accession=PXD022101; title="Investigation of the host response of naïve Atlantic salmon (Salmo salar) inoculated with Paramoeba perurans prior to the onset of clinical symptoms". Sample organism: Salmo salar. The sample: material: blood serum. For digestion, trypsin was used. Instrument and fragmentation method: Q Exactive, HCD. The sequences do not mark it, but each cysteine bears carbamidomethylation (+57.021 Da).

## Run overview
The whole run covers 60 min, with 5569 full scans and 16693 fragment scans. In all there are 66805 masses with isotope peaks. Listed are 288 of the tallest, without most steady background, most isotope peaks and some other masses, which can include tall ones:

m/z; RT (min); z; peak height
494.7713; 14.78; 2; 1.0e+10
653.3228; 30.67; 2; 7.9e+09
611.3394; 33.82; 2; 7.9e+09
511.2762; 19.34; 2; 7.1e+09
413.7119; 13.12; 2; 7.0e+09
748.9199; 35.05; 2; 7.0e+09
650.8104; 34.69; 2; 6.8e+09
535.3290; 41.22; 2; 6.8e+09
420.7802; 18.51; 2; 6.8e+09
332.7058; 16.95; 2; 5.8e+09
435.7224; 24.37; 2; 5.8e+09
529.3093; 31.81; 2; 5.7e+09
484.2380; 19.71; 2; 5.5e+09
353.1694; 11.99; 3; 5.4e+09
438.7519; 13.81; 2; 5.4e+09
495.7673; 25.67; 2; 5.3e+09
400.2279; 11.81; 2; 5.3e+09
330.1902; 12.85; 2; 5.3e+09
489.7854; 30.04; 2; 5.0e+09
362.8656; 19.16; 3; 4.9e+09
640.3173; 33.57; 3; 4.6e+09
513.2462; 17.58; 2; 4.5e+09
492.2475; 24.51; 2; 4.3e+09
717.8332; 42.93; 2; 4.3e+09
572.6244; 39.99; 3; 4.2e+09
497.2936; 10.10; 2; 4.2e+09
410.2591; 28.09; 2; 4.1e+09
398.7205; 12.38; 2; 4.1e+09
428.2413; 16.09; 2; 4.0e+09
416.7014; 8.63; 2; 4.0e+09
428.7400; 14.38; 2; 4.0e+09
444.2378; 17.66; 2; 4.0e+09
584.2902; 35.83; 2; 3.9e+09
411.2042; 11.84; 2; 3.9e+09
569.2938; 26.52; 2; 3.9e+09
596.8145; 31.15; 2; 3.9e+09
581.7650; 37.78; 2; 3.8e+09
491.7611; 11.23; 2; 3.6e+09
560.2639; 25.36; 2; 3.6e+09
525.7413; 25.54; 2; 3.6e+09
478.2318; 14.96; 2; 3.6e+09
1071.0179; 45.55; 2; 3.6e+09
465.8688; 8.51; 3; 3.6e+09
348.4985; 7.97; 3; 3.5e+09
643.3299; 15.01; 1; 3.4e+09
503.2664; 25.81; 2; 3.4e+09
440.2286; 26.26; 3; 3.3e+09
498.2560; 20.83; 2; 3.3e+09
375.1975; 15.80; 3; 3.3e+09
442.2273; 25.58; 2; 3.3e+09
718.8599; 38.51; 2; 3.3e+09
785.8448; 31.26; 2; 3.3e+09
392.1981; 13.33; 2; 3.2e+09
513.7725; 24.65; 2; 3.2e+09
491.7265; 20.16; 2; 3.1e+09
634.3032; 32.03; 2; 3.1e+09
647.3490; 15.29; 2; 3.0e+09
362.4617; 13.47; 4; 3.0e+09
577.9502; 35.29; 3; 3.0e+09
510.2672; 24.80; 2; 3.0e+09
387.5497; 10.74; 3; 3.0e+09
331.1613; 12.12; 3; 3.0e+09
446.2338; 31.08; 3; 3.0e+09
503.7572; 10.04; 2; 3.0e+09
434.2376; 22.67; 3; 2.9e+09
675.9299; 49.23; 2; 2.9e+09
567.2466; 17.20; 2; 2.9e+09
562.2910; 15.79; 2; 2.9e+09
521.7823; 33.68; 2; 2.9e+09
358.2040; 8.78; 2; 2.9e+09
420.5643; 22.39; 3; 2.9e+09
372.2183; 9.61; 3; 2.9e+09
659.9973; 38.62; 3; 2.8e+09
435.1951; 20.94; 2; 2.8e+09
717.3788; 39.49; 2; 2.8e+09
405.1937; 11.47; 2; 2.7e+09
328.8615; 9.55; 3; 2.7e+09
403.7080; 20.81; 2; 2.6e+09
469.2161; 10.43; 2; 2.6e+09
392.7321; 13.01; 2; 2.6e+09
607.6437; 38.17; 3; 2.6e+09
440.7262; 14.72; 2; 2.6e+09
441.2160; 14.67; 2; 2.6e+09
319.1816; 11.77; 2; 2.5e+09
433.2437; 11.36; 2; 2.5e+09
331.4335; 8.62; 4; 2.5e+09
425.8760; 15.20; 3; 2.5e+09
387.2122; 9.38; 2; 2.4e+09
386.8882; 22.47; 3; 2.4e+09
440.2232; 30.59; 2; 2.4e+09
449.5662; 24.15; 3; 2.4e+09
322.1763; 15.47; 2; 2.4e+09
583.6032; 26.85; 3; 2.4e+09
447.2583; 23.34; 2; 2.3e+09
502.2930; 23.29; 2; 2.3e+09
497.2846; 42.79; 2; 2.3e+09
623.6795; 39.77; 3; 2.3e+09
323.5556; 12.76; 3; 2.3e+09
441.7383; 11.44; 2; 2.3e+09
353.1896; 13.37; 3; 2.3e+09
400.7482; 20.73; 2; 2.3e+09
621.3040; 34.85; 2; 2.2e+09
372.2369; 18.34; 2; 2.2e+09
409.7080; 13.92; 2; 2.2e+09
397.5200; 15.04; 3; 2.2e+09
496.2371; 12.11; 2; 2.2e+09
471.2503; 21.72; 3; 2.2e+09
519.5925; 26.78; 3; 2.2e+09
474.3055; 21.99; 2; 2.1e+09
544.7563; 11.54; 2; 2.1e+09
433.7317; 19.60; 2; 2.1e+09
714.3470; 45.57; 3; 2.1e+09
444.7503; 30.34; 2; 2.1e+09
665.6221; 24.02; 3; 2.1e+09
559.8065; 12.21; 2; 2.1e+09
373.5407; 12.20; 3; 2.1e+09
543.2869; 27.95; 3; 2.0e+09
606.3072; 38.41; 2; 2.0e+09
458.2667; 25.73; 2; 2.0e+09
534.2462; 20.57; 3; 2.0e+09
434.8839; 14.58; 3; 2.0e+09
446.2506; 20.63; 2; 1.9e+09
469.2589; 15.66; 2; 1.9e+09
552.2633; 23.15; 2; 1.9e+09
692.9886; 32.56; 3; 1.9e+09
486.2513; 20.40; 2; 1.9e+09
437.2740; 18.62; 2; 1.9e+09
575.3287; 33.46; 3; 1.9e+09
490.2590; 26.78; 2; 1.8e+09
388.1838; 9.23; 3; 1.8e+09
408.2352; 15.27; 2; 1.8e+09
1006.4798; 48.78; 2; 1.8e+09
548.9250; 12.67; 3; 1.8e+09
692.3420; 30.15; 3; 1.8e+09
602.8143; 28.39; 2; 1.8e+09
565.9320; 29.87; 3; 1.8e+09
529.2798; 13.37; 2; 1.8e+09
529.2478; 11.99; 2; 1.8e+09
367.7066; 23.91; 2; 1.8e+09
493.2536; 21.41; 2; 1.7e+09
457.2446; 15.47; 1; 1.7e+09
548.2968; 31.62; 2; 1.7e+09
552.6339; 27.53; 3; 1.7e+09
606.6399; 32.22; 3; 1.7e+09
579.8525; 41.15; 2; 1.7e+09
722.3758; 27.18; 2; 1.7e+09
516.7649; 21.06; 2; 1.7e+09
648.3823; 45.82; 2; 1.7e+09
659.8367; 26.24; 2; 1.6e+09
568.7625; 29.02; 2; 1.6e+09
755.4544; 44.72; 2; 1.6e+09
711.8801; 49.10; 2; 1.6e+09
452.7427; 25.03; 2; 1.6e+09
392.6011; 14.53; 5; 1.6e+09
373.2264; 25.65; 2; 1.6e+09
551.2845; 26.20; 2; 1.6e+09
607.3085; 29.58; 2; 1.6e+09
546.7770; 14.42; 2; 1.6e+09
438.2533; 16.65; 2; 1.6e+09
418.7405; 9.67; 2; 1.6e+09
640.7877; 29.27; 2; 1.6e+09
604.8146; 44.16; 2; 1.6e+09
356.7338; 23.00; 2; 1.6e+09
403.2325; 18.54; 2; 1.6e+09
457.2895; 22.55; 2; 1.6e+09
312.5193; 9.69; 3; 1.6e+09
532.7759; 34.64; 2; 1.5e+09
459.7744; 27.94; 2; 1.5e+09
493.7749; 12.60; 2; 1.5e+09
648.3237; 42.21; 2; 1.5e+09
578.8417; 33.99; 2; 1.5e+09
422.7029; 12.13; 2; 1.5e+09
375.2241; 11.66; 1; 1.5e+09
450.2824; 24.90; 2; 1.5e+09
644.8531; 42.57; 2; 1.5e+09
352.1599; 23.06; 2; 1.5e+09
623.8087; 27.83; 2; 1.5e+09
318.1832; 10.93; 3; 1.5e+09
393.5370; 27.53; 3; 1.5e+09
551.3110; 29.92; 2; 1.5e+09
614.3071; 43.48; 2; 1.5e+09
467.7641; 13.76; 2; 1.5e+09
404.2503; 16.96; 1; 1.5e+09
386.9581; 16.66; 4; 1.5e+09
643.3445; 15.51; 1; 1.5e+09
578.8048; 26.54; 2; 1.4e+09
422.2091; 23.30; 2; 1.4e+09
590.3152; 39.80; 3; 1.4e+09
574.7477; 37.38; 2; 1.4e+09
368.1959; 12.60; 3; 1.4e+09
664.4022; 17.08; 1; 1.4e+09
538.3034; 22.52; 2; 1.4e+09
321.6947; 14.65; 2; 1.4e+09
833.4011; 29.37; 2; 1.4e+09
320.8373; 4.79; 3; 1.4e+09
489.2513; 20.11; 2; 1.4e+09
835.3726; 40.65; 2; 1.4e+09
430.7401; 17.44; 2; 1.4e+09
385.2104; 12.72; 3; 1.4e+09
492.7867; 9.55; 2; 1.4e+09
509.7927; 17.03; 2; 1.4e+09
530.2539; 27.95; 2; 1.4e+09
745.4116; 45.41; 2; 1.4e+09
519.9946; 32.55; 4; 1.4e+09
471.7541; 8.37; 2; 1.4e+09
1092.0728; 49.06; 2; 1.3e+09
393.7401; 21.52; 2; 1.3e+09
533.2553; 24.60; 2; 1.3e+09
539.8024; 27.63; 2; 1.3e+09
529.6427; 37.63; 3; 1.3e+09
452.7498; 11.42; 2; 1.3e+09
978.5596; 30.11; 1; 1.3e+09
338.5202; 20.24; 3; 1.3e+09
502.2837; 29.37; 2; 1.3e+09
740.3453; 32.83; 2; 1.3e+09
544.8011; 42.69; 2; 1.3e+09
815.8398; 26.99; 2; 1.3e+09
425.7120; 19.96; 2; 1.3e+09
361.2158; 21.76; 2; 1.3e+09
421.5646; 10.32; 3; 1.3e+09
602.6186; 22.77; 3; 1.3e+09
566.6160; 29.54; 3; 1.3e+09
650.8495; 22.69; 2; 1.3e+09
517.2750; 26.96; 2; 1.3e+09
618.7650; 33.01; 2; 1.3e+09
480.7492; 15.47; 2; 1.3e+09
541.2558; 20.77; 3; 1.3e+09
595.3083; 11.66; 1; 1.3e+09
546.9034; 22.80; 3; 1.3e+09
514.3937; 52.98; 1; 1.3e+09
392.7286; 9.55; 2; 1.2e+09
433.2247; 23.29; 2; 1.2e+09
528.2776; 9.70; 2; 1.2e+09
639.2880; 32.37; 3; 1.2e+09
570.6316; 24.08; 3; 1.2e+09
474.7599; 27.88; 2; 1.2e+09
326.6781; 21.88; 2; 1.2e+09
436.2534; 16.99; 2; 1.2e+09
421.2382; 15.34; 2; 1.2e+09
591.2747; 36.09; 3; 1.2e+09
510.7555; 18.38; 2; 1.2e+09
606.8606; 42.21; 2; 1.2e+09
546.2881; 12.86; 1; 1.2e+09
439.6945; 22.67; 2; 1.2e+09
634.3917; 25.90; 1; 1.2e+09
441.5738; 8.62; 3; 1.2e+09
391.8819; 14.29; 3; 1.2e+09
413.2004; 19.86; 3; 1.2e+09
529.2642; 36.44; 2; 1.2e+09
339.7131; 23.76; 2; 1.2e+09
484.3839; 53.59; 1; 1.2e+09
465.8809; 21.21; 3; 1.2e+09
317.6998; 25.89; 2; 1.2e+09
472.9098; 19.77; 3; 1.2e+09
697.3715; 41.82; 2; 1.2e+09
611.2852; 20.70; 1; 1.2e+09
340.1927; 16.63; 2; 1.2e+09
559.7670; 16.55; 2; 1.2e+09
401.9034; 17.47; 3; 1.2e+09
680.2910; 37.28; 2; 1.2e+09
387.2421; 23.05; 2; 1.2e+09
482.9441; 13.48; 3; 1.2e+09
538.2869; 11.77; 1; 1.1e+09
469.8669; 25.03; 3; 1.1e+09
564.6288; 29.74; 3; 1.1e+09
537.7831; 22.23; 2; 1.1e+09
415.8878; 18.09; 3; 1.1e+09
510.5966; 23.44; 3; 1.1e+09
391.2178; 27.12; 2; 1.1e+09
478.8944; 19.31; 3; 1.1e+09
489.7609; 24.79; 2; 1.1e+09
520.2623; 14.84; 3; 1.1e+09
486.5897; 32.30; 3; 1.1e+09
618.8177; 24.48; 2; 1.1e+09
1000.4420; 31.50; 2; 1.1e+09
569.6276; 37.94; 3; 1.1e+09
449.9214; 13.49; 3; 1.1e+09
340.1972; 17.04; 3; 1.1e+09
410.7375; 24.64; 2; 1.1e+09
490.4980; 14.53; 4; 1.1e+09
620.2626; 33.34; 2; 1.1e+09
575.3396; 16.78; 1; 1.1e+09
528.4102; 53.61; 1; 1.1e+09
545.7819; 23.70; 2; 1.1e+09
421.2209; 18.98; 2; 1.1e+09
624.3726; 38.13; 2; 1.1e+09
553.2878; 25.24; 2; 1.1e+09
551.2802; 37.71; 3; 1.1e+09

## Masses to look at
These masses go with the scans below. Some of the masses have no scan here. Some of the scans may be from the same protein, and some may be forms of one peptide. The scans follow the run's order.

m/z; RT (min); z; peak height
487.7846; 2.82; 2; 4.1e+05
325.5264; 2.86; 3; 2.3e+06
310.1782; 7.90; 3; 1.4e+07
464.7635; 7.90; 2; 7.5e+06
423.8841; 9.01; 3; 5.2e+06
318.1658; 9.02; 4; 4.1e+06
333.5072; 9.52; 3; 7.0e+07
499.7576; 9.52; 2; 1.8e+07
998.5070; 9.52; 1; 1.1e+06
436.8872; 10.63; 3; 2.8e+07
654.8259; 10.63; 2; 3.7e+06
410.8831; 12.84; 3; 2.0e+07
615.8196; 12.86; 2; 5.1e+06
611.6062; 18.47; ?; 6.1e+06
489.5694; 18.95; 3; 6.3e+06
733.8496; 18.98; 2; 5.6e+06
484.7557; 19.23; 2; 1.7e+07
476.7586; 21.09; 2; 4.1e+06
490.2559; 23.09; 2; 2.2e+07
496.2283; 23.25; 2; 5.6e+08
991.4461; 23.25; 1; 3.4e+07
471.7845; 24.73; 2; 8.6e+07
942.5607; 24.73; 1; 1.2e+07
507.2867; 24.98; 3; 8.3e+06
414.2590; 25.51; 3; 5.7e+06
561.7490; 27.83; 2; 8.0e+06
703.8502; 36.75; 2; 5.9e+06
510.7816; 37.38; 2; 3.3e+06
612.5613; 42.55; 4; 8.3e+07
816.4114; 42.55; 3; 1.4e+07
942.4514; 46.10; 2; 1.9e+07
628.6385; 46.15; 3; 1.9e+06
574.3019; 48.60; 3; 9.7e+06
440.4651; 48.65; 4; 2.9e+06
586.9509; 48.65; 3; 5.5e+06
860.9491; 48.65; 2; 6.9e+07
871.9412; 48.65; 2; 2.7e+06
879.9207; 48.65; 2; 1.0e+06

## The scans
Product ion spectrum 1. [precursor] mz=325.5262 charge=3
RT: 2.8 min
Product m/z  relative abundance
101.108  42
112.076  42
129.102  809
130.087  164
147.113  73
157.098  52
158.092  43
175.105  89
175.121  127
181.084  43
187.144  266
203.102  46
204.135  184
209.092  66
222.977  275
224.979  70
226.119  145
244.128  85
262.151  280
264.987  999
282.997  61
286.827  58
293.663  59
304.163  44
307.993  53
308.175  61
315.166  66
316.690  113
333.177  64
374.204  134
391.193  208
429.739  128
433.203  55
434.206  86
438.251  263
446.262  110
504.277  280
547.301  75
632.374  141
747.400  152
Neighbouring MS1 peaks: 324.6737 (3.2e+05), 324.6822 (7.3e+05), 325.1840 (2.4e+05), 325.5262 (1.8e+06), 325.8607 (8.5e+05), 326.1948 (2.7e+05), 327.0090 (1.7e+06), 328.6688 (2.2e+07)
Ions assigned:
175.12 y1+ +R
262.15 y2+ +S
391.19 y3+ +E
504.28 y4+ +L
632.37 y5+ +K
316.69 y5++
747.40 y6+ +D
374.20 y6++
438.25 y7++ +K
158.09 y1-NH3+
244.13 y4-NH3++
308.18 y5-NH3++
429.74 y7-NH3++
101.11 imm. K
Shortlist:
1) VKDKLESR - 99%
Protein: Apolipoprotein Ea (apoea, A0A1S3M355)

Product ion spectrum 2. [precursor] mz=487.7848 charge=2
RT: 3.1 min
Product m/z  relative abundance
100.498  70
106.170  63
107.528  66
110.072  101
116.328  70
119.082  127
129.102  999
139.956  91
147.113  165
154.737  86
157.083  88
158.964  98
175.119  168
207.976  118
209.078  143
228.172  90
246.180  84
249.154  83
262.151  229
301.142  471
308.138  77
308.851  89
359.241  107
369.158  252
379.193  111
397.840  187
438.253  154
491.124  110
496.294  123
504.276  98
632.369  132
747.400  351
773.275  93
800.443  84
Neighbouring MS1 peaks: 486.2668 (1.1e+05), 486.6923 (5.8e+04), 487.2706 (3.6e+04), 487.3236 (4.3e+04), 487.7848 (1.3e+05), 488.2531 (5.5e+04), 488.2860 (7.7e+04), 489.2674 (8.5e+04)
The same neutral mass as scan 1, at another charge and at about the same time. The peaks in common include scan 1's y1+, y2+, y4+, y5+, y6+ and y7++.
Ions assigned:
175.12 y1+ +R
262.15 y2+ +S
504.28 y4+ +LE
632.37 y5+ +K
747.40 y6+ +D
438.25 y7++ +K
228.17 b2+ +VK
800.44 b7+
Shortlist:
1) VKDKLESR - 99%
Protein: Apolipoprotein Ea (apoea, A0A1S3M355)

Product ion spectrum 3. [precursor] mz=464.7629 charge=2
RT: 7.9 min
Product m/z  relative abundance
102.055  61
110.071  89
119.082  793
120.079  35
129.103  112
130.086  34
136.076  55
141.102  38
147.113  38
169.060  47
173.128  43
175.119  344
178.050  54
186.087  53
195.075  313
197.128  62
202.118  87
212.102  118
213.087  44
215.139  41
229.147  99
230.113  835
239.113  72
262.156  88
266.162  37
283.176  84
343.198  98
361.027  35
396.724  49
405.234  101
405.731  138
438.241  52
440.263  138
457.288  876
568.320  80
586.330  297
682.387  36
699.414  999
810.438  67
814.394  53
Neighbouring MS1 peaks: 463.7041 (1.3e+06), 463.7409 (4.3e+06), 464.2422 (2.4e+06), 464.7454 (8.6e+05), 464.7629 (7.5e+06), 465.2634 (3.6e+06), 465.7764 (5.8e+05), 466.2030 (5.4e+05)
Ions assigned:
175.12 y1+ +R
457.29 y4+ +GKP
229.15 y4++
586.33 y5+ +E
699.41 y6+ +L
230.11 b2+ +TQ
343.20 b3+ +L
440.26 y4-NH3+
568.32 y5-H2O+
682.39 y6-NH3+
405.23 y7-H2O++
405.73 y7-NH3++
212.10 b2-H2O+
213.09 b2-NH3+
202.12 a2+
283.18 internal GKP
102.06 imm. E
Shortlist:
1) TQLEGKPR - 99%
Protein: non-specific serine/threonine protein kinase (LOC106571171, A0A1S3M839)

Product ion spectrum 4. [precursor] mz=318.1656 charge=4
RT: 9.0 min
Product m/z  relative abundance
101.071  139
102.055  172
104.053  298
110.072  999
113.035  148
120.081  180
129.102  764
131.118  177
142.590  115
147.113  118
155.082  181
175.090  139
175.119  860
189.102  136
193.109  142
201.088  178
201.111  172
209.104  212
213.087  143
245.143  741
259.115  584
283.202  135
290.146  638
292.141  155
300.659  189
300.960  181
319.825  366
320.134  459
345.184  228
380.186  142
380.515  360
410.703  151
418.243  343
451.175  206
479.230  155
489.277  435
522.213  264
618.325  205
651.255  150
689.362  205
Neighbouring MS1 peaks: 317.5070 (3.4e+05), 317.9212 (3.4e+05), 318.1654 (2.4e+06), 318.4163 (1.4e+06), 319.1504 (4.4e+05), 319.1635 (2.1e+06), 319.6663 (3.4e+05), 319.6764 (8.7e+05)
Ions assigned:
175.12 y1+ +R
290.15 y2+ +D
418.24 y3+ +K
489.28 y4+ +A
245.14 y4++
618.33 y5+ +E
689.36 y6+ +A
345.18 y6++
410.70 y7++ +M
479.23 y8++ +H
319.83 y8+++
201.11 y3-NH3++
300.66 y5-H2O++
201.09 internal AE
209.10 internal AH
101.07 imm. Q
102.06 imm. E
104.05 imm. M
110.07 imm. H
Shortlist:
1) LQAHMAEAKDR - 99%
Protein: Apolipoprotein Ea (apoea, A0A1S3M355)

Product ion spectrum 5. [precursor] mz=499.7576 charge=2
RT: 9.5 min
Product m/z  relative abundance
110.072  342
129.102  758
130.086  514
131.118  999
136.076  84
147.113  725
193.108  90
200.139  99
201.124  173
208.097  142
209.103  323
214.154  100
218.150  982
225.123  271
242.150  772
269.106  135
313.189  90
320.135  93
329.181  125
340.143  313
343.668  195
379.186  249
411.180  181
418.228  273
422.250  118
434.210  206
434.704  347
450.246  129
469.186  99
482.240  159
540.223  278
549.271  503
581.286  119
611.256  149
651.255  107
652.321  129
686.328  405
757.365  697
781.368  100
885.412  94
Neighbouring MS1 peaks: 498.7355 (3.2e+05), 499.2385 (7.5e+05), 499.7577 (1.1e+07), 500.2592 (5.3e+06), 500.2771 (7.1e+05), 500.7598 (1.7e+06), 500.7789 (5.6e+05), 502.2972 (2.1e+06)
Relative to scan 4, the neutral mass is about 271.13 Da lighter. Moved by the same mass, divided by the ion's charge: scan 4's y3+ to 147.11 (y1+ here), y4+ to 218.15 (y2+ here), y6+ to 418.23 (y4+ here), y8++ to 343.67 (y6++ here).
Ions assigned:
147.11 y1+ +K
218.15 y2+ +A
418.23 y4+ +AE
549.27 y5+ +M
686.33 y6+ +H
343.67 y6++
757.37 y7+ +A
379.19 y7++
242.15 b2+ +LQ
313.19 b3+ +A
450.25 b4+ +H
581.29 b5+ +M
652.32 b6+ +A
781.37 b7+ +E
129.10 y1-H2O+
130.09 y1-NH3+
200.14 y2-H2O+
201.12 y2-NH3+
329.18 y3-H2O+
434.21 y8-H2O++
434.70 y8-NH3++
225.12 b2-NH3+
214.15 a2+
422.25 a4+
209.10 internal AH
269.11 internal HM
340.14 internal AHM
411.18 internal AHMA
469.19 internal HMAE
110.07 imm. H
Shortlist:
1) LQAHMAEAK - 99%
Protein: Apolipoprotein Ea (apoea, A0A1S3M355)

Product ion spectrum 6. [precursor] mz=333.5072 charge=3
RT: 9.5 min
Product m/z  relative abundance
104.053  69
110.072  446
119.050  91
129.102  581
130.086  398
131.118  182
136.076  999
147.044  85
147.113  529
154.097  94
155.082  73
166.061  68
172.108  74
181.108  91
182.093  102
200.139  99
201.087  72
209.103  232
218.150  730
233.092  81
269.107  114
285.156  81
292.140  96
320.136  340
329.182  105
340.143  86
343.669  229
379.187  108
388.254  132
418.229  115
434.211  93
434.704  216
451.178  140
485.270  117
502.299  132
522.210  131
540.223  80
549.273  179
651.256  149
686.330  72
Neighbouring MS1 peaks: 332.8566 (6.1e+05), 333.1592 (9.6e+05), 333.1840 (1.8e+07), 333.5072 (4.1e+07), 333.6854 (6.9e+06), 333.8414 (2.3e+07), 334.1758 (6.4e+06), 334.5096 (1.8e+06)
Same neutral mass as scan 5, at another charge and at about the same time. Recurring here: that scan's y1+, y2+, y4+, y5+, y6+, y6++ and y7++.
Ions assigned:
147.11 y1+ +K
218.15 y2+ +A
418.23 y4+ +AE
549.27 y5+ +M
686.33 y6+ +H
343.67 y6++
379.19 y7++ +A
129.10 y1-H2O+
130.09 y1-NH3+
200.14 y2-H2O+
329.18 y3-H2O+
434.21 y8-H2O++
434.70 y8-NH3++
181.11 internal AH-CO
201.09 internal AE
209.10 internal AH
269.11 internal HM
340.14 internal AHM
104.05 imm. M
110.07 imm. H
Shortlist:
1) LQAHMAEAK - 99%
Protein: Apolipoprotein Ea (apoea, A0A1S3M355)

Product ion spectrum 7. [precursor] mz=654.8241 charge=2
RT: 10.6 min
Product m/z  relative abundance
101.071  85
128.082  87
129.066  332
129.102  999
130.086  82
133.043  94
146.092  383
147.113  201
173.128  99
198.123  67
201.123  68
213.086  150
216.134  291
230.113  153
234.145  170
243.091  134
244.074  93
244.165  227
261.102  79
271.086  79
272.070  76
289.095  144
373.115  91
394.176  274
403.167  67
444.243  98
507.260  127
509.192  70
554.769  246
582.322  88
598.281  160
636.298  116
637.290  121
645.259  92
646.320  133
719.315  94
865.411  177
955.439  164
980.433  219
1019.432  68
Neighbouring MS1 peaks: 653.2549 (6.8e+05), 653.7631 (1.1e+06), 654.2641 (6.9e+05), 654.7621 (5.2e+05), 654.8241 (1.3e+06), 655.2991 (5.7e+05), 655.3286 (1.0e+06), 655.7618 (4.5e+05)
Ions assigned:
147.11 y1+ +K
234.15 y2+ +S
394.18 y3+ +C
507.26 y4+ +I
636.30 y5+ +E
865.41 y7+ +TQ
980.43 y8+ +D
554.77 y9++ +K
598.28 y10++ +S
201.12 b2+ +LS
444.24 b4+ +KD
129.10 y1-H2O+
130.09 y1-NH3+
216.13 y2-H2O+
173.13 a2+
403.17 internal EIC
101.07 imm. Q
133.04 imm. C(cam)
Shortlist:
1) LSKDTQEICSK - 99%
Protein: Apolipoprotein Ea (apoea, A0A1S3M355)

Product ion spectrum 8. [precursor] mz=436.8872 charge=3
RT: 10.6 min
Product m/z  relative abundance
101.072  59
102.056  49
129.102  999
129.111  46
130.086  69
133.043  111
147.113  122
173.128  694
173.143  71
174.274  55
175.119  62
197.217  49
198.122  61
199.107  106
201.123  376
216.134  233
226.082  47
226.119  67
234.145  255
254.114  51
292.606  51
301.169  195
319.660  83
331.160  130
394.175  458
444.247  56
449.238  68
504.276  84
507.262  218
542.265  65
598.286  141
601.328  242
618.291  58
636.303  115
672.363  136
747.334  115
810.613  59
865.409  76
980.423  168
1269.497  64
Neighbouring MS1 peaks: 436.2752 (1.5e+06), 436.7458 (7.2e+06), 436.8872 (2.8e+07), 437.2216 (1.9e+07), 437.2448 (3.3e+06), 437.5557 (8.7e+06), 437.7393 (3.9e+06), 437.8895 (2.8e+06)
Same neutral mass as scan 7, at another charge and at about the same time. Shared peaks include scan 7's b4+, y1+, y2+, y3+, y4+, y5+, y7+ and y10++.
Ions assigned:
147.11 y1+ +K
234.15 y2+ +S
394.18 y3+ +C
507.26 y4+ +I
636.30 y5+ +E
865.41 y7+ +TQ
598.29 y10++ +SKD
201.12 b2+ +LS
444.25 b4+ +KD
129.10 y1-H2O+
130.09 y1-NH3+
216.13 y2-H2O+
618.29 y5-H2O+
747.33 y6-NH3+
449.24 b8-H2O++
173.13 a2+
331.16 internal SKD
101.07 imm. Q
102.06 imm. E
133.04 imm. C(cam)
Shortlist:
1) LSKDTQEICSK - 99%
Protein: Apolipoprotein Ea (apoea, A0A1S3M355)

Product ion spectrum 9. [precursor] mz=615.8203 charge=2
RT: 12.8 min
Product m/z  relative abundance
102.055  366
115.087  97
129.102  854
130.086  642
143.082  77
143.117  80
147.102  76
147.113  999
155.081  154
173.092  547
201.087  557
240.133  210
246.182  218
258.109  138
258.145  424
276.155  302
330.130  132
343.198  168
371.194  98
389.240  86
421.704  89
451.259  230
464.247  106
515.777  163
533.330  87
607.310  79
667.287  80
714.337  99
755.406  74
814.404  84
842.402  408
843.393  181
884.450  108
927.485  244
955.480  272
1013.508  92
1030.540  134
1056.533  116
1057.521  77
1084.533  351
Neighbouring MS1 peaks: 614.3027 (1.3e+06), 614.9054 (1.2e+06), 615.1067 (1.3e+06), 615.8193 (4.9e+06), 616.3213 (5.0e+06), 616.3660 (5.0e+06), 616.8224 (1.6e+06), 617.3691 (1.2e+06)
Ions assigned:
147.11 y1+ +K
276.16 y2+ +E
389.24 y3+ +L
451.26 y7++
1030.54 y8+ +E
515.78 y8++
201.09 b2+ +AE
330.13 b3+ +E
714.34 b6+ +VRE
842.40 b7+ +Q
421.70 b7++
955.48 b8+ +L
1084.53 b9+ +E
129.10 y1-H2O+
130.09 y1-NH3+
258.15 y2-H2O+
173.09 a2+
814.40 a7+
927.49 a8+
1056.53 a9+
607.31 precursor-NH3++
258.11 internal EQ
371.19 internal EQL
102.06 imm. E
Shortlist:
1) AEEVREQLEK - 99%
Protein: Apolipoprotein Ea (apoea, A0A1S3M355)

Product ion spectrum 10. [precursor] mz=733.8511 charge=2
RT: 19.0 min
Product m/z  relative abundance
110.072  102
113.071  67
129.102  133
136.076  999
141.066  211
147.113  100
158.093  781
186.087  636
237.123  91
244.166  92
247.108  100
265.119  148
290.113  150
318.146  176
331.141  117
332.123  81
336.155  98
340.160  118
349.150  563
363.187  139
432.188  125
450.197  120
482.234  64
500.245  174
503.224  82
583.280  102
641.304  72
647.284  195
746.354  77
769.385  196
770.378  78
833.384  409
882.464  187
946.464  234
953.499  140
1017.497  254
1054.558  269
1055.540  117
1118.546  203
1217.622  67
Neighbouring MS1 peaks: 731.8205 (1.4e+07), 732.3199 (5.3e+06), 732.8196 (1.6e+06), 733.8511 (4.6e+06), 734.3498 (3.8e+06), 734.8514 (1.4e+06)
Ions assigned:
147.11 y1+ +K
363.19 y3+ +SE
500.25 y4+ +H
647.28 y5+ +M[Oxidation]
746.35 y6+ +V
833.38 y7+ +S
946.46 y8+ +L
1017.50 y9+ +A
1118.55 y10+ +T
641.30 y11++ +Y
186.09 b2+ +NA
349.15 b3+ +Y
450.20 b4+ +T
129.10 y1-H2O+
482.23 y4-H2O+
583.28 y5-CH4SO+
769.39 y7-CH4SO+
882.46 y8-CH4SO+
953.50 y9-CH4SO+
1054.56 y10-CH4SO+
1217.62 y11-CH4SO+
331.14 b3-H2O+
332.12 b3-NH3+
432.19 b4-H2O+
503.22 b5-H2O+
158.09 a2+
237.12 internal YT-CO
247.11 internal YT-H2O
265.12 internal YT
318.15 internal AYT-H2O
336.16 internal AYT
110.07 imm. H
136.08 imm. Y
Shortlist:
1) NAYTALSVM[Oxidation]HSEK - 99%
Protein: Hemoglobin subunit beta (hbb, Q91473) (or a close relative)

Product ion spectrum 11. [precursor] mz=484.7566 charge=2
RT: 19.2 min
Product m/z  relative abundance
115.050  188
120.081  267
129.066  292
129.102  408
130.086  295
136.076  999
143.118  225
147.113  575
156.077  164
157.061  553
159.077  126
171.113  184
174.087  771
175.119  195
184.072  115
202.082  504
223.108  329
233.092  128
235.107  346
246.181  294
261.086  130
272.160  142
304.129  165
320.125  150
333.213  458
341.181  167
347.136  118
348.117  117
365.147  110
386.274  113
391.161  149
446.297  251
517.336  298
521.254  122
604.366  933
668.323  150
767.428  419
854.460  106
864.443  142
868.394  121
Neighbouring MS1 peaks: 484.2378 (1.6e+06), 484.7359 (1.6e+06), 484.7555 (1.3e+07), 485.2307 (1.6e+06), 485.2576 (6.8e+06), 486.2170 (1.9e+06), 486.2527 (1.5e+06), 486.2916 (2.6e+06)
Ions assigned:
147.11 y1+ +K
246.18 y2+ +V
333.21 y3+ +S
446.30 y4+ +L
517.34 y5+ +A
604.37 y6+ +S
767.43 y7+ +Y
854.46 y8+ +S
202.08 b2+ +NS
365.15 b3+ +Y
129.10 y1-H2O+
130.09 y1-NH3+
184.07 b2-H2O+
347.14 b3-H2O+
348.12 b3-NH3+
174.09 a2+
159.08 internal SA
272.16 internal SAL
136.08 imm. Y
Shortlist:
1) NSYSALSVK - 99%
Protein: a variant or close relative of Hemoglobin subunit beta (hbb, Q91473)

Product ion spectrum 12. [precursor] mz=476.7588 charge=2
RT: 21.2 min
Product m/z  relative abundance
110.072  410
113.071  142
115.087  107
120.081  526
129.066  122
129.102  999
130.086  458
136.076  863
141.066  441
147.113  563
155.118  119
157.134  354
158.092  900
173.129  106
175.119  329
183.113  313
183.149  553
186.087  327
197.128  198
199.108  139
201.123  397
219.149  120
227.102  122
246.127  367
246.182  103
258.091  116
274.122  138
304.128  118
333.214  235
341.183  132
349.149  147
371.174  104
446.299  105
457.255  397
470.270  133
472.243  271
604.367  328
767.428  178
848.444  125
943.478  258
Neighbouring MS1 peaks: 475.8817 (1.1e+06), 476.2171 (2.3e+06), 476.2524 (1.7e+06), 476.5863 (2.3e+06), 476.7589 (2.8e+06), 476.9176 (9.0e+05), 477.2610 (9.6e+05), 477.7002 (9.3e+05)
Ions assigned:
147.11 y1+ +K
246.18 y2+ +V
333.21 y3+ +S
446.30 y4+ +L
604.37 y6+ +SA
767.43 y7+ +Y
186.09 b2+ +NA
349.15 b3+ +Y
129.10 y1-H2O+
130.09 y1-NH3+
158.09 a2+
136.08 imm. Y
Shortlist:
1) NAYSALSVK - 99%
Protein: a variant or close relative of Hemoglobin subunit beta (hbb, Q91473)

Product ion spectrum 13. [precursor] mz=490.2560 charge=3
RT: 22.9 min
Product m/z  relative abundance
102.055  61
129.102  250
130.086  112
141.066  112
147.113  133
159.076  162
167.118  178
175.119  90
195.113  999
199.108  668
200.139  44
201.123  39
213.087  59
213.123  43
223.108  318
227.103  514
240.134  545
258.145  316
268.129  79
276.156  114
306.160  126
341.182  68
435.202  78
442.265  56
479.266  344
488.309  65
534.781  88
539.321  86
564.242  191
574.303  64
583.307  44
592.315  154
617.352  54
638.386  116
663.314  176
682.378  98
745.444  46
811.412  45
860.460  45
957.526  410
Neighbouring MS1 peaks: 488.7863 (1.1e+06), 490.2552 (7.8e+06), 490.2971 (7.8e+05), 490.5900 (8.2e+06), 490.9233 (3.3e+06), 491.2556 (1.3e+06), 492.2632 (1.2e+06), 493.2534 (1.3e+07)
Ions assigned: no assignments
Shortlist: unidentified

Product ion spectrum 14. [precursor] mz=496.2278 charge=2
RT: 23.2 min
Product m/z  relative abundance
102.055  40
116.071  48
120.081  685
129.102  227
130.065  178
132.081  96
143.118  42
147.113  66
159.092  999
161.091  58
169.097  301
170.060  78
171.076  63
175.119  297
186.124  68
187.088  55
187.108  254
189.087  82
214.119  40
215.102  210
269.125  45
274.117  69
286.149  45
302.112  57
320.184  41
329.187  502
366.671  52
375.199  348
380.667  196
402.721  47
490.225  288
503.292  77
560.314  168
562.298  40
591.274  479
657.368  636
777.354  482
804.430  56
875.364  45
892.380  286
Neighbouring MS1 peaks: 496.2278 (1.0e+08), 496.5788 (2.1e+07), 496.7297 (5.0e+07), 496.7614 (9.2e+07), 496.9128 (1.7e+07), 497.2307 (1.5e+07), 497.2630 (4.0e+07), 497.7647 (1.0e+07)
Ions assigned:
175.12 y1+ +R
375.20 y3+ +AE
490.23 y4+ +D
591.27 y5+ +T
777.35 y6+ +W
892.38 y7+ +D
215.10 b2+ +VD
286.15 y2-H2O+
380.67 y6-NH3++
187.11 a2+
274.12 internal DW-CO
302.11 internal DW
102.06 imm. E
159.09 imm. W
Shortlist:
1) VDWTDAER - 99%
Protein: Hemoglobin subunit beta (hbb, Q91473) (or a close relative)

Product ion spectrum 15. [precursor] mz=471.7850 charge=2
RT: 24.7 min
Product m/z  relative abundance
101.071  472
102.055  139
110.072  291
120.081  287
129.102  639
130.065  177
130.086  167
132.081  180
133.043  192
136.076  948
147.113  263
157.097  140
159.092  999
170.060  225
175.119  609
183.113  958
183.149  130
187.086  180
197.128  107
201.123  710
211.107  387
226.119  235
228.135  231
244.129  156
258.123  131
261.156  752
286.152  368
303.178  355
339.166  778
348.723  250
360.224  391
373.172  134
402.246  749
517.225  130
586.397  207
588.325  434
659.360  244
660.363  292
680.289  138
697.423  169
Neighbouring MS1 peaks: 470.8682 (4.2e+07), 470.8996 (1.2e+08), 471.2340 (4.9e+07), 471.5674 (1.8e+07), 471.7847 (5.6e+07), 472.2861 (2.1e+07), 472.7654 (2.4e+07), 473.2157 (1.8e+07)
Ions assigned:
147.11 y1+ +K
261.16 y2+ +N
360.22 y3+ +V
586.40 y5+ +LL
129.10 y1-H2O+
130.09 y1-NH3+
244.13 y2-NH3+
697.42 y6-NH3+
211.11 b2-H2O+
339.17 b3-H2O+
102.06 a1+
201.12 a2+
101.07 imm. Q
Shortlist:
1) EVQLLVNK - 99%
Protein: Apolipoprotein Ea (apoea, A0A1S3M355)
Probable co-eluting peptide: KEDGSYAAWVQR, charge 3, m/z 470.56; its peaks: y1+ 175.12, y2+ 303.18, b3+ 373.17, y3+ 402.25, b5+ 517.23, y4+ 588.33, y5+ 659.36, b6+ 680.29

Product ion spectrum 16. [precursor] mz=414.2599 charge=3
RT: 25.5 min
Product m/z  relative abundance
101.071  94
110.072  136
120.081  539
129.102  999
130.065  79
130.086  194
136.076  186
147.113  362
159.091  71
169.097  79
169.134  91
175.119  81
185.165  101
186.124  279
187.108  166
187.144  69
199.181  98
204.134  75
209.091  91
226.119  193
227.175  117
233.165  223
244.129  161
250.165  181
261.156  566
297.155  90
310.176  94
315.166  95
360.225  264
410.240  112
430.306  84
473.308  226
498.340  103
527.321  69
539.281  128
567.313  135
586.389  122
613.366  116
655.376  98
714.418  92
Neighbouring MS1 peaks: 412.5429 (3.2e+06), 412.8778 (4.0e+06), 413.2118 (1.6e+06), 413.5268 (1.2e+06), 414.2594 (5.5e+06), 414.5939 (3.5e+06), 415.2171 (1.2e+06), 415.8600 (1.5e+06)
Relative to scan 15, this peptide measures about 298.20 Da heavier. The peaks in common include scan 15's y1+, y2+, y3+ and y5+.
Ions assigned:
147.11 y1+ +K
261.16 y2+ +N
360.23 y3+ +V
473.31 y4+ +L
586.39 y5+ +L
527.32 b5+
655.38 b6+ +Q
129.10 y1-H2O+
130.09 y1-NH3+
244.13 y2-NH3+
410.24 b4-H2O+
297.16 internal GKE-H2O
315.17 internal GKE
101.07 imm. Q
Shortlist:
1) LGKEVQLLVNK - 99%
Protein: Apolipoprotein Ea (apoea, A0A1S3M355)

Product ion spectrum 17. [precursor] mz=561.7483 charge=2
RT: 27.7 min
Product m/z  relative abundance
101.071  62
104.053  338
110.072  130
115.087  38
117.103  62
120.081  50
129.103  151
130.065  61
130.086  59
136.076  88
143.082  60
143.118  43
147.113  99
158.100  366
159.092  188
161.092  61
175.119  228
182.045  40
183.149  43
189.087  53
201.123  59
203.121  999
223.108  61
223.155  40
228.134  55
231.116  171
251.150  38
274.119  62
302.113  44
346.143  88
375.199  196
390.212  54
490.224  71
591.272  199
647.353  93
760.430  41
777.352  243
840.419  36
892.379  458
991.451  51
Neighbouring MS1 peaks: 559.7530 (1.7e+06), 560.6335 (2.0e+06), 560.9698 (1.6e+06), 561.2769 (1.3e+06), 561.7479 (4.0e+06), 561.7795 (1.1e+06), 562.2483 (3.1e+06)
Against scan 14, the neutral mass is about 131.04 Da heavier. Recurring here: scan 14's y1+, y3+, y4+, y5+, y6+ and y7+. Shifted by that mass: scan 14's b2+ to 346.14 (b3+ here).
Ions assigned:
175.12 y1+ +R
375.20 y3+ +AE
490.22 y4+ +D
591.27 y5+ +T
777.35 y6+ +W
892.38 y7+ +D
991.45 y8+ +V
231.12 b2+ +MV
346.14 b3+ +D
203.12 a2+
274.12 internal DW-CO
302.11 internal DW
104.05 imm. M
159.09 imm. W
Shortlist:
1) MVDWTDAER - 99%
Protein: Hemoglobin subunit beta (hbb, Q91473) (or a close relative)

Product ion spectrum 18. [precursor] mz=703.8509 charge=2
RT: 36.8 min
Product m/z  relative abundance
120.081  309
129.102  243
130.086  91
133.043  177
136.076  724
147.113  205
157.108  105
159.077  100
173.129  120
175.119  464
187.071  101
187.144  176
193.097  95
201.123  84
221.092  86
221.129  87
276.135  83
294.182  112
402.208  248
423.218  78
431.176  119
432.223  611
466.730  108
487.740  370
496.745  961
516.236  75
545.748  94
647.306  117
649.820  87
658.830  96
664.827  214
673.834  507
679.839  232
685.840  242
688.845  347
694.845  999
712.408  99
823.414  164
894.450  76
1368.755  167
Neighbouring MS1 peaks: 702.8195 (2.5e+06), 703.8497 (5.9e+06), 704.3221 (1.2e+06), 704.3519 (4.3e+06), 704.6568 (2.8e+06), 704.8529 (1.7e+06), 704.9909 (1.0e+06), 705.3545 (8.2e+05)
Ions assigned: no assignments
Shortlist: no confident match

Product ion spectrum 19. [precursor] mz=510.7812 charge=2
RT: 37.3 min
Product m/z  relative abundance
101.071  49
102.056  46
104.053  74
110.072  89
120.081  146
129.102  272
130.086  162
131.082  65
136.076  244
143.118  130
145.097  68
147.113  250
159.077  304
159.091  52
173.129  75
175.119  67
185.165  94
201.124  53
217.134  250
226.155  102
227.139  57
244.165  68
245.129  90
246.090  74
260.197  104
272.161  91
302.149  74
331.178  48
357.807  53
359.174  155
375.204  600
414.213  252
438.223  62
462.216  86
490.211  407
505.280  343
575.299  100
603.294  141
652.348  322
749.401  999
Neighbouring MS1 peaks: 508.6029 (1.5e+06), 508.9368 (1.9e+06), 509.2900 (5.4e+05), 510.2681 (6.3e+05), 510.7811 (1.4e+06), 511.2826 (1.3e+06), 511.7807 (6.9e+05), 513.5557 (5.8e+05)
Ions assigned:
147.11 y1+ +K
260.20 y2+ +I
505.28 y5+ +GGM
652.35 y6+ +F
749.40 y7+ +P
375.20 y7++
159.08 b2+ +TG
272.16 b3+ +I
129.10 y1-H2O+
130.09 y1-NH3+
131.08 a2+
244.17 a3+
217.13 internal PF-CO
245.13 internal PF
246.09 internal GGM
302.15 internal PFG
359.17 internal PFGG
490.21 internal PFGGM
603.29 internal PFGGMI
104.05 imm. M
120.08 imm. F
Shortlist:
1) TGIPFGGMIK - 99%
Protein: Anion exchange protein (LOC100380859, A0ABM3EJV8)

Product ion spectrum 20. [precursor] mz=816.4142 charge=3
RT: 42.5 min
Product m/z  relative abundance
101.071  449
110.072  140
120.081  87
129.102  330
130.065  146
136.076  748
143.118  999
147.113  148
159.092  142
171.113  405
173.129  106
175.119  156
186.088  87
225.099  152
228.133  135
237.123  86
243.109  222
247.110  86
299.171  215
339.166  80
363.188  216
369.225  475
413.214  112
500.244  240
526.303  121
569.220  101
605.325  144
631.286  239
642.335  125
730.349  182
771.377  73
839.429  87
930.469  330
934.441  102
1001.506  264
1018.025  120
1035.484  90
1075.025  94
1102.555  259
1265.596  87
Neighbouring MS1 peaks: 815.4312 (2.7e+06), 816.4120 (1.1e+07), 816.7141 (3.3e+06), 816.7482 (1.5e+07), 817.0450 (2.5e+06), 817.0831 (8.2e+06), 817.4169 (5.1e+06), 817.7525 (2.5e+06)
Against scan 10, the neutral mass is about 980.53 Da heavier. Recurring here: that scan's y1+, y3+ and y4+.
Ions assigned:
147.11 y1+ +K
363.19 y3+ +SE
500.24 y4+ +H
631.29 y5+ +M
730.35 y6+ +V
930.47 y8+ +LS
1001.51 y9+ +A
1102.56 y10+ +T
1075.03 y19++
171.11 b2+ +AV
299.17 b3+ +Q
413.21 b4+ +N
526.30 b5+ +L
129.10 y1-H2O+
143.12 a2+
186.09 internal NA
225.10 internal HS
228.13 internal VQ
243.11 internal QN
101.07 imm. Q
110.07 imm. H
136.08 imm. Y
Shortlist:
1) AVQNLDDIKNAYTALSVMHSEK - 99%
Protein: Hemoglobin subunit beta (hbb, Q91473) (or a close relative)
Probable co-eluting peptide: FTGNEIQYGQSWTYECLPPR, charge 3, m/z 816.04; its peaks: y1+ 175.12, y3+ 369.23, y5+ 642.34, y6+ 771.38, y7+ 934.44, y8+ 1035.48

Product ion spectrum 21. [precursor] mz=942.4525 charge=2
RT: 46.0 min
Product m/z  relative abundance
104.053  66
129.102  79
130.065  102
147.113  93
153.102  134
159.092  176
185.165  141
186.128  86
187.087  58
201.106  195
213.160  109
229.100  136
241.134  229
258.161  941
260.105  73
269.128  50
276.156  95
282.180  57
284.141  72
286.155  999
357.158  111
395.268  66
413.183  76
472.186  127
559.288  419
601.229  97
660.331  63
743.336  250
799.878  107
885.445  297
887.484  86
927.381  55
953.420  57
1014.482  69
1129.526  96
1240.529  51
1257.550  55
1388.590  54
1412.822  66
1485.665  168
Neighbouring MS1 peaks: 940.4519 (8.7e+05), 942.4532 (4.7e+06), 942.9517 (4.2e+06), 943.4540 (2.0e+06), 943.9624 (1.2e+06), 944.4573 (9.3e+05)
Ions assigned:
147.11 y1+ +K
276.16 y2+ +E
559.29 y4+ +PW
660.33 y5+ +T
885.45 y7+ +PQ
1014.48 y8+ +E
1129.53 y9+ +D
1485.67 y12+ +PMQ
743.34 y12++
799.88 y13++ +L
286.16 b2+ +WV
129.10 y1-H2O+
1240.53 y10-NH3+
258.16 a2+
185.17 internal VL-CO
201.11 internal PM-CO
213.16 internal VL
229.10 internal PM
260.11 internal MQ
284.14 internal PW
357.16 internal PMQ
413.18 internal PWE
472.19 internal PMQD
601.23 internal PMQDE
104.05 imm. M
159.09 imm. W
Shortlist:
1) WVLPMQDEPQTPWEK - 99%
Protein: Apolipoprotein Ea (apoea, A0A1S3M355)

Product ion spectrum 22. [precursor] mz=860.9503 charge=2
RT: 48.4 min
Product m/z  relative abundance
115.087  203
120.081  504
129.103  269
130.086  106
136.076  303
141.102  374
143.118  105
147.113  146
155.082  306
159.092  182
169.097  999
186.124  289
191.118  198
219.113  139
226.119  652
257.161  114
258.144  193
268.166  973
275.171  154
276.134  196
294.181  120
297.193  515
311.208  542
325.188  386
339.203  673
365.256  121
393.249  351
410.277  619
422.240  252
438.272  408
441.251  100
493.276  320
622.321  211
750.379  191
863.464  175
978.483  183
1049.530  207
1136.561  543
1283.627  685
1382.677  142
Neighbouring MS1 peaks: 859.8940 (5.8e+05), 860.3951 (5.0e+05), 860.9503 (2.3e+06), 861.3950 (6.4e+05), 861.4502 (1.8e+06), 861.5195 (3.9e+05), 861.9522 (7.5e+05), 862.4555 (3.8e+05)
Ions assigned:
147.11 y1+ +K
275.17 y2+ +Q
422.24 y3+ +F
493.28 y4+ +A
622.32 y5+ +E
750.38 y6+ +Q
863.46 y7+ +I
978.48 y8+ +D
1049.53 y9+ +A
1136.56 y10+ +S
1283.63 y11+ +F
268.17 b3+ +LGP
339.20 b4+ +A
438.27 b5+ +V
129.10 y1-H2O+
130.09 y1-NH3+
257.16 y2-H2O+
258.14 y2-NH3+
143.12 a2+
311.21 a4+
410.28 a5+
141.10 internal PA-CO
155.08 internal GP
169.10 internal PA
191.12 internal AF-CO
219.11 internal AF
226.12 internal GPA
276.13 internal FQ
325.19 internal GPAV
120.08 imm. F
Shortlist:
1) LGPAVFSADIQEAFQK - 99%
Protein: a variant or close relative of Hemoglobin subunit beta (hbb, Q91473)

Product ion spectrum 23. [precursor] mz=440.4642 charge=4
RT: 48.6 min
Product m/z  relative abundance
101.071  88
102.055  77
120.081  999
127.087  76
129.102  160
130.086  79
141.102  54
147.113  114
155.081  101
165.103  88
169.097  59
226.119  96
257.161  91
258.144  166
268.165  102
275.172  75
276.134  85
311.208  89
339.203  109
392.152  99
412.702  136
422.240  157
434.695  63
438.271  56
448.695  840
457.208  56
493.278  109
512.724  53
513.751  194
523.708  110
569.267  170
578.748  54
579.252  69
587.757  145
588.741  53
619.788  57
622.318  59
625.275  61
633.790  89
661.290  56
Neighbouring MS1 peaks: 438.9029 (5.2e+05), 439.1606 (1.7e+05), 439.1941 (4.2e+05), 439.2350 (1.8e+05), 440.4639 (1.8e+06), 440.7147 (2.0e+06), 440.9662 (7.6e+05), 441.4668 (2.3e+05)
Against scan 22, this peptide measures about 37.94 Da heavier. Recurring here: that scan's b3+, b4+, b5+, y1+, y2+, y3+, y4+ and y5+.
Ions assigned:
147.11 y1+ +K
275.17 y2+ +Q
422.24 y3+ +F
493.28 y4+ +A
622.32 y5+ +E
587.76 y10++
661.29 y11++ +F
268.17 b3+ +LGP
339.20 b4+ +A
438.27 b5+ +V
129.10 y1-H2O+
130.09 y1-NH3+
257.16 y2-H2O+
258.14 y2-NH3+
578.75 y10-H2O++
311.21 a4+
127.09 internal GP-CO
141.10 internal PA-CO
155.08 internal GP
169.10 internal PA
226.12 internal GPA
276.13 internal FQ
101.07 imm. Q
102.06 imm. E
120.08 imm. F
579.25 y10-H2O++ 13C
Shortlist:
1) LGPAVFSADIQEAFQK plus a calcium ion in place of two protons (+37.947 Da), site not determined - 90%
Protein: a variant or close relative of Hemoglobin subunit beta (hbb, Q91473)

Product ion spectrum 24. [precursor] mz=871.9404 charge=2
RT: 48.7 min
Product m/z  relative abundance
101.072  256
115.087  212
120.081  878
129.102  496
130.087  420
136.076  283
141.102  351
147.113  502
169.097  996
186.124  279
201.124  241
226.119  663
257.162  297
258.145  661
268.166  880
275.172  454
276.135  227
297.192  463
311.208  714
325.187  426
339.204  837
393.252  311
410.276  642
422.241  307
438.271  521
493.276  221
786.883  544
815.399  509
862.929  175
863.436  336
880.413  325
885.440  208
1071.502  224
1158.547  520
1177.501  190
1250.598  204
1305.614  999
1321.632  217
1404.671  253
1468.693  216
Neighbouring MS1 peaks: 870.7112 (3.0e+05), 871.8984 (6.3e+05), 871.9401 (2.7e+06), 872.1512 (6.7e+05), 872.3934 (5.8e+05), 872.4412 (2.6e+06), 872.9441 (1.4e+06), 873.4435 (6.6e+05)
Compared with scan 22, the neutral mass is about 21.98 Da heavier. Shared peaks include that scan's b3+, b4+, b5+, y1+, y2+, y3+ and y4+. Moved by the same mass: scan 22's y7+ to 885.44, y9+ to 1071.50, y10+ to 1158.55, y11+ to 1305.61.
Ions assigned:
147.11 y1+ +K
275.17 y2+ +Q
422.24 y3+ +F
493.28 y4+ +A
885.44 y7+ +IQE[Cation:Na]
1071.50 y9+ +AD
1158.55 y10+ +S
1305.61 y11+ +F
1404.67 y12+ +V
786.88 y14++ +PA
815.40 y15++ +G
268.17 b3+ +LGP
339.20 b4+ +A
438.27 b5+ +V
1250.60 b12+
1321.63 b13+ +A
1468.69 b14+ +F
129.10 y1-H2O+
130.09 y1-NH3+
257.16 y2-H2O+
258.15 y2-NH3+
311.21 a4+
410.28 a5+
862.93 precursor-H2O++
863.44 precursor-NH3++
141.10 internal PA-CO
169.10 internal PA
226.12 internal GPA
276.14 internal FQ
325.19 internal GPAV
101.07 imm. Q
120.08 imm. F
Shortlist:
1) LGPAVFSADIQEAFQK and a sodium ion in place of a proton (+21.982 Da), position not fixed by the fragments - 90%
Protein: a variant or close relative of Hemoglobin subunit beta (hbb, Q91473)

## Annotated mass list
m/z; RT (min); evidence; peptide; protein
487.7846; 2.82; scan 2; VKDKLESR; apoea
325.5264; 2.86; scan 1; VKDKLESR; apoea
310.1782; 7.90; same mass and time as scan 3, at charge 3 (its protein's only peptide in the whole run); TQLEGKPR; non-specific serine/threonine protein kinase (A0A1S3M839) (rests on one peptide)
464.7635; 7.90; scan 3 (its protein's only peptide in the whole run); TQLEGKPR; non-specific serine/threonine protein kinase (A0A1S3M839) (rests on one peptide)
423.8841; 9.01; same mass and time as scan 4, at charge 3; LQAHMAEAKDR; apoea
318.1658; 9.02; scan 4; LQAHMAEAKDR; apoea
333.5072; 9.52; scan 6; LQAHMAEAK; apoea
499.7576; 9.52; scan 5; LQAHMAEAK; apoea
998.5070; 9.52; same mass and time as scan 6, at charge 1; LQAHMAEAK; apoea
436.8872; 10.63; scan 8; LSKDTQEICSK; apoea
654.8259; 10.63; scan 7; LSKDTQEICSK; apoea
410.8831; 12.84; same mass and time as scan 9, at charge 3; AEEVREQLEK; apoea
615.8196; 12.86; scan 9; AEEVREQLEK; apoea
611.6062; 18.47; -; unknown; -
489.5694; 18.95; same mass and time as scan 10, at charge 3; NAYTALSVM[Oxidation]HSEK; hbb (or a close relative)
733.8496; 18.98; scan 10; NAYTALSVM[Oxidation]HSEK; hbb (or a close relative)
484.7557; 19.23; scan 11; NSYSALSVK; a variant or close relative of hbb
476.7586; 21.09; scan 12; NAYSALSVK; a variant or close relative of hbb
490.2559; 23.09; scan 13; unknown; -
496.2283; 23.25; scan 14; VDWTDAER; hbb (or a close relative)
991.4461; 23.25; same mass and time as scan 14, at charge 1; VDWTDAER; hbb (or a close relative)
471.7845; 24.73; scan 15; EVQLLVNK; apoea
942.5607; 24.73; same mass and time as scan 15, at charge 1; EVQLLVNK; apoea
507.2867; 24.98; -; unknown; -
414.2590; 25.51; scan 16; LGKEVQLLVNK; apoea
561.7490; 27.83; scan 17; MVDWTDAER; hbb (or a close relative)
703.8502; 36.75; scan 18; unknown; -
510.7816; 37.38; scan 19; TGIPFGGMIK; Anion exchange protein (A0ABM3EJV8)
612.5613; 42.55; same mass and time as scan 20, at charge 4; AVQNLDDIKNAYTALSVMHSEK; hbb (or a close relative)
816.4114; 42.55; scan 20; AVQNLDDIKNAYTALSVMHSEK; hbb (or a close relative)
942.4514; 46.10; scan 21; WVLPMQDEPQTPWEK; apoea
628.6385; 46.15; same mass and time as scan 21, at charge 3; WVLPMQDEPQTPWEK; apoea
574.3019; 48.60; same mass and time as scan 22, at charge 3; LGPAVFSADIQEAFQK; a variant or close relative of hbb
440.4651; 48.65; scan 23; LGPAVFSADIQEAFQK with a calcium ion in place of two protons (+37.947 Da); the site is not settled; a variant or close relative of hbb
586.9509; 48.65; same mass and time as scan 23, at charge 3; LGPAVFSADIQEAFQK, carrying a calcium ion in place of two protons (+37.947 Da) at an undetermined site; a variant or close relative of hbb
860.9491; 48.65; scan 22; LGPAVFSADIQEAFQK; a variant or close relative of hbb
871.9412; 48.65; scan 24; LGPAVFSADIQEAFQK and a sodium ion in place of a proton (+21.982 Da), position not fixed by the fragments; a variant or close relative of hbb
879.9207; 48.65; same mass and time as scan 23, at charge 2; LGPAVFSADIQEAFQK, carrying a calcium ion in place of two protons (+37.947 Da) at an undetermined site; a variant or close relative of hbb

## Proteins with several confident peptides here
- Scans 1, 2, 4, 5, 6, 7, 8, 9, 15, 16 and 21: 8 peptides of Apolipoprotein Ea (apoea, A0A1S3M355). These scans cover residues 19-33, 98-119, 153-163 and 215-232 of its 270 residues.
- Scans 10, 11, 12, 14, 17, 20, 22, 23 and 24: 7 peptides of Hemoglobin subunit beta (hbb, Q91473) or of its close relatives.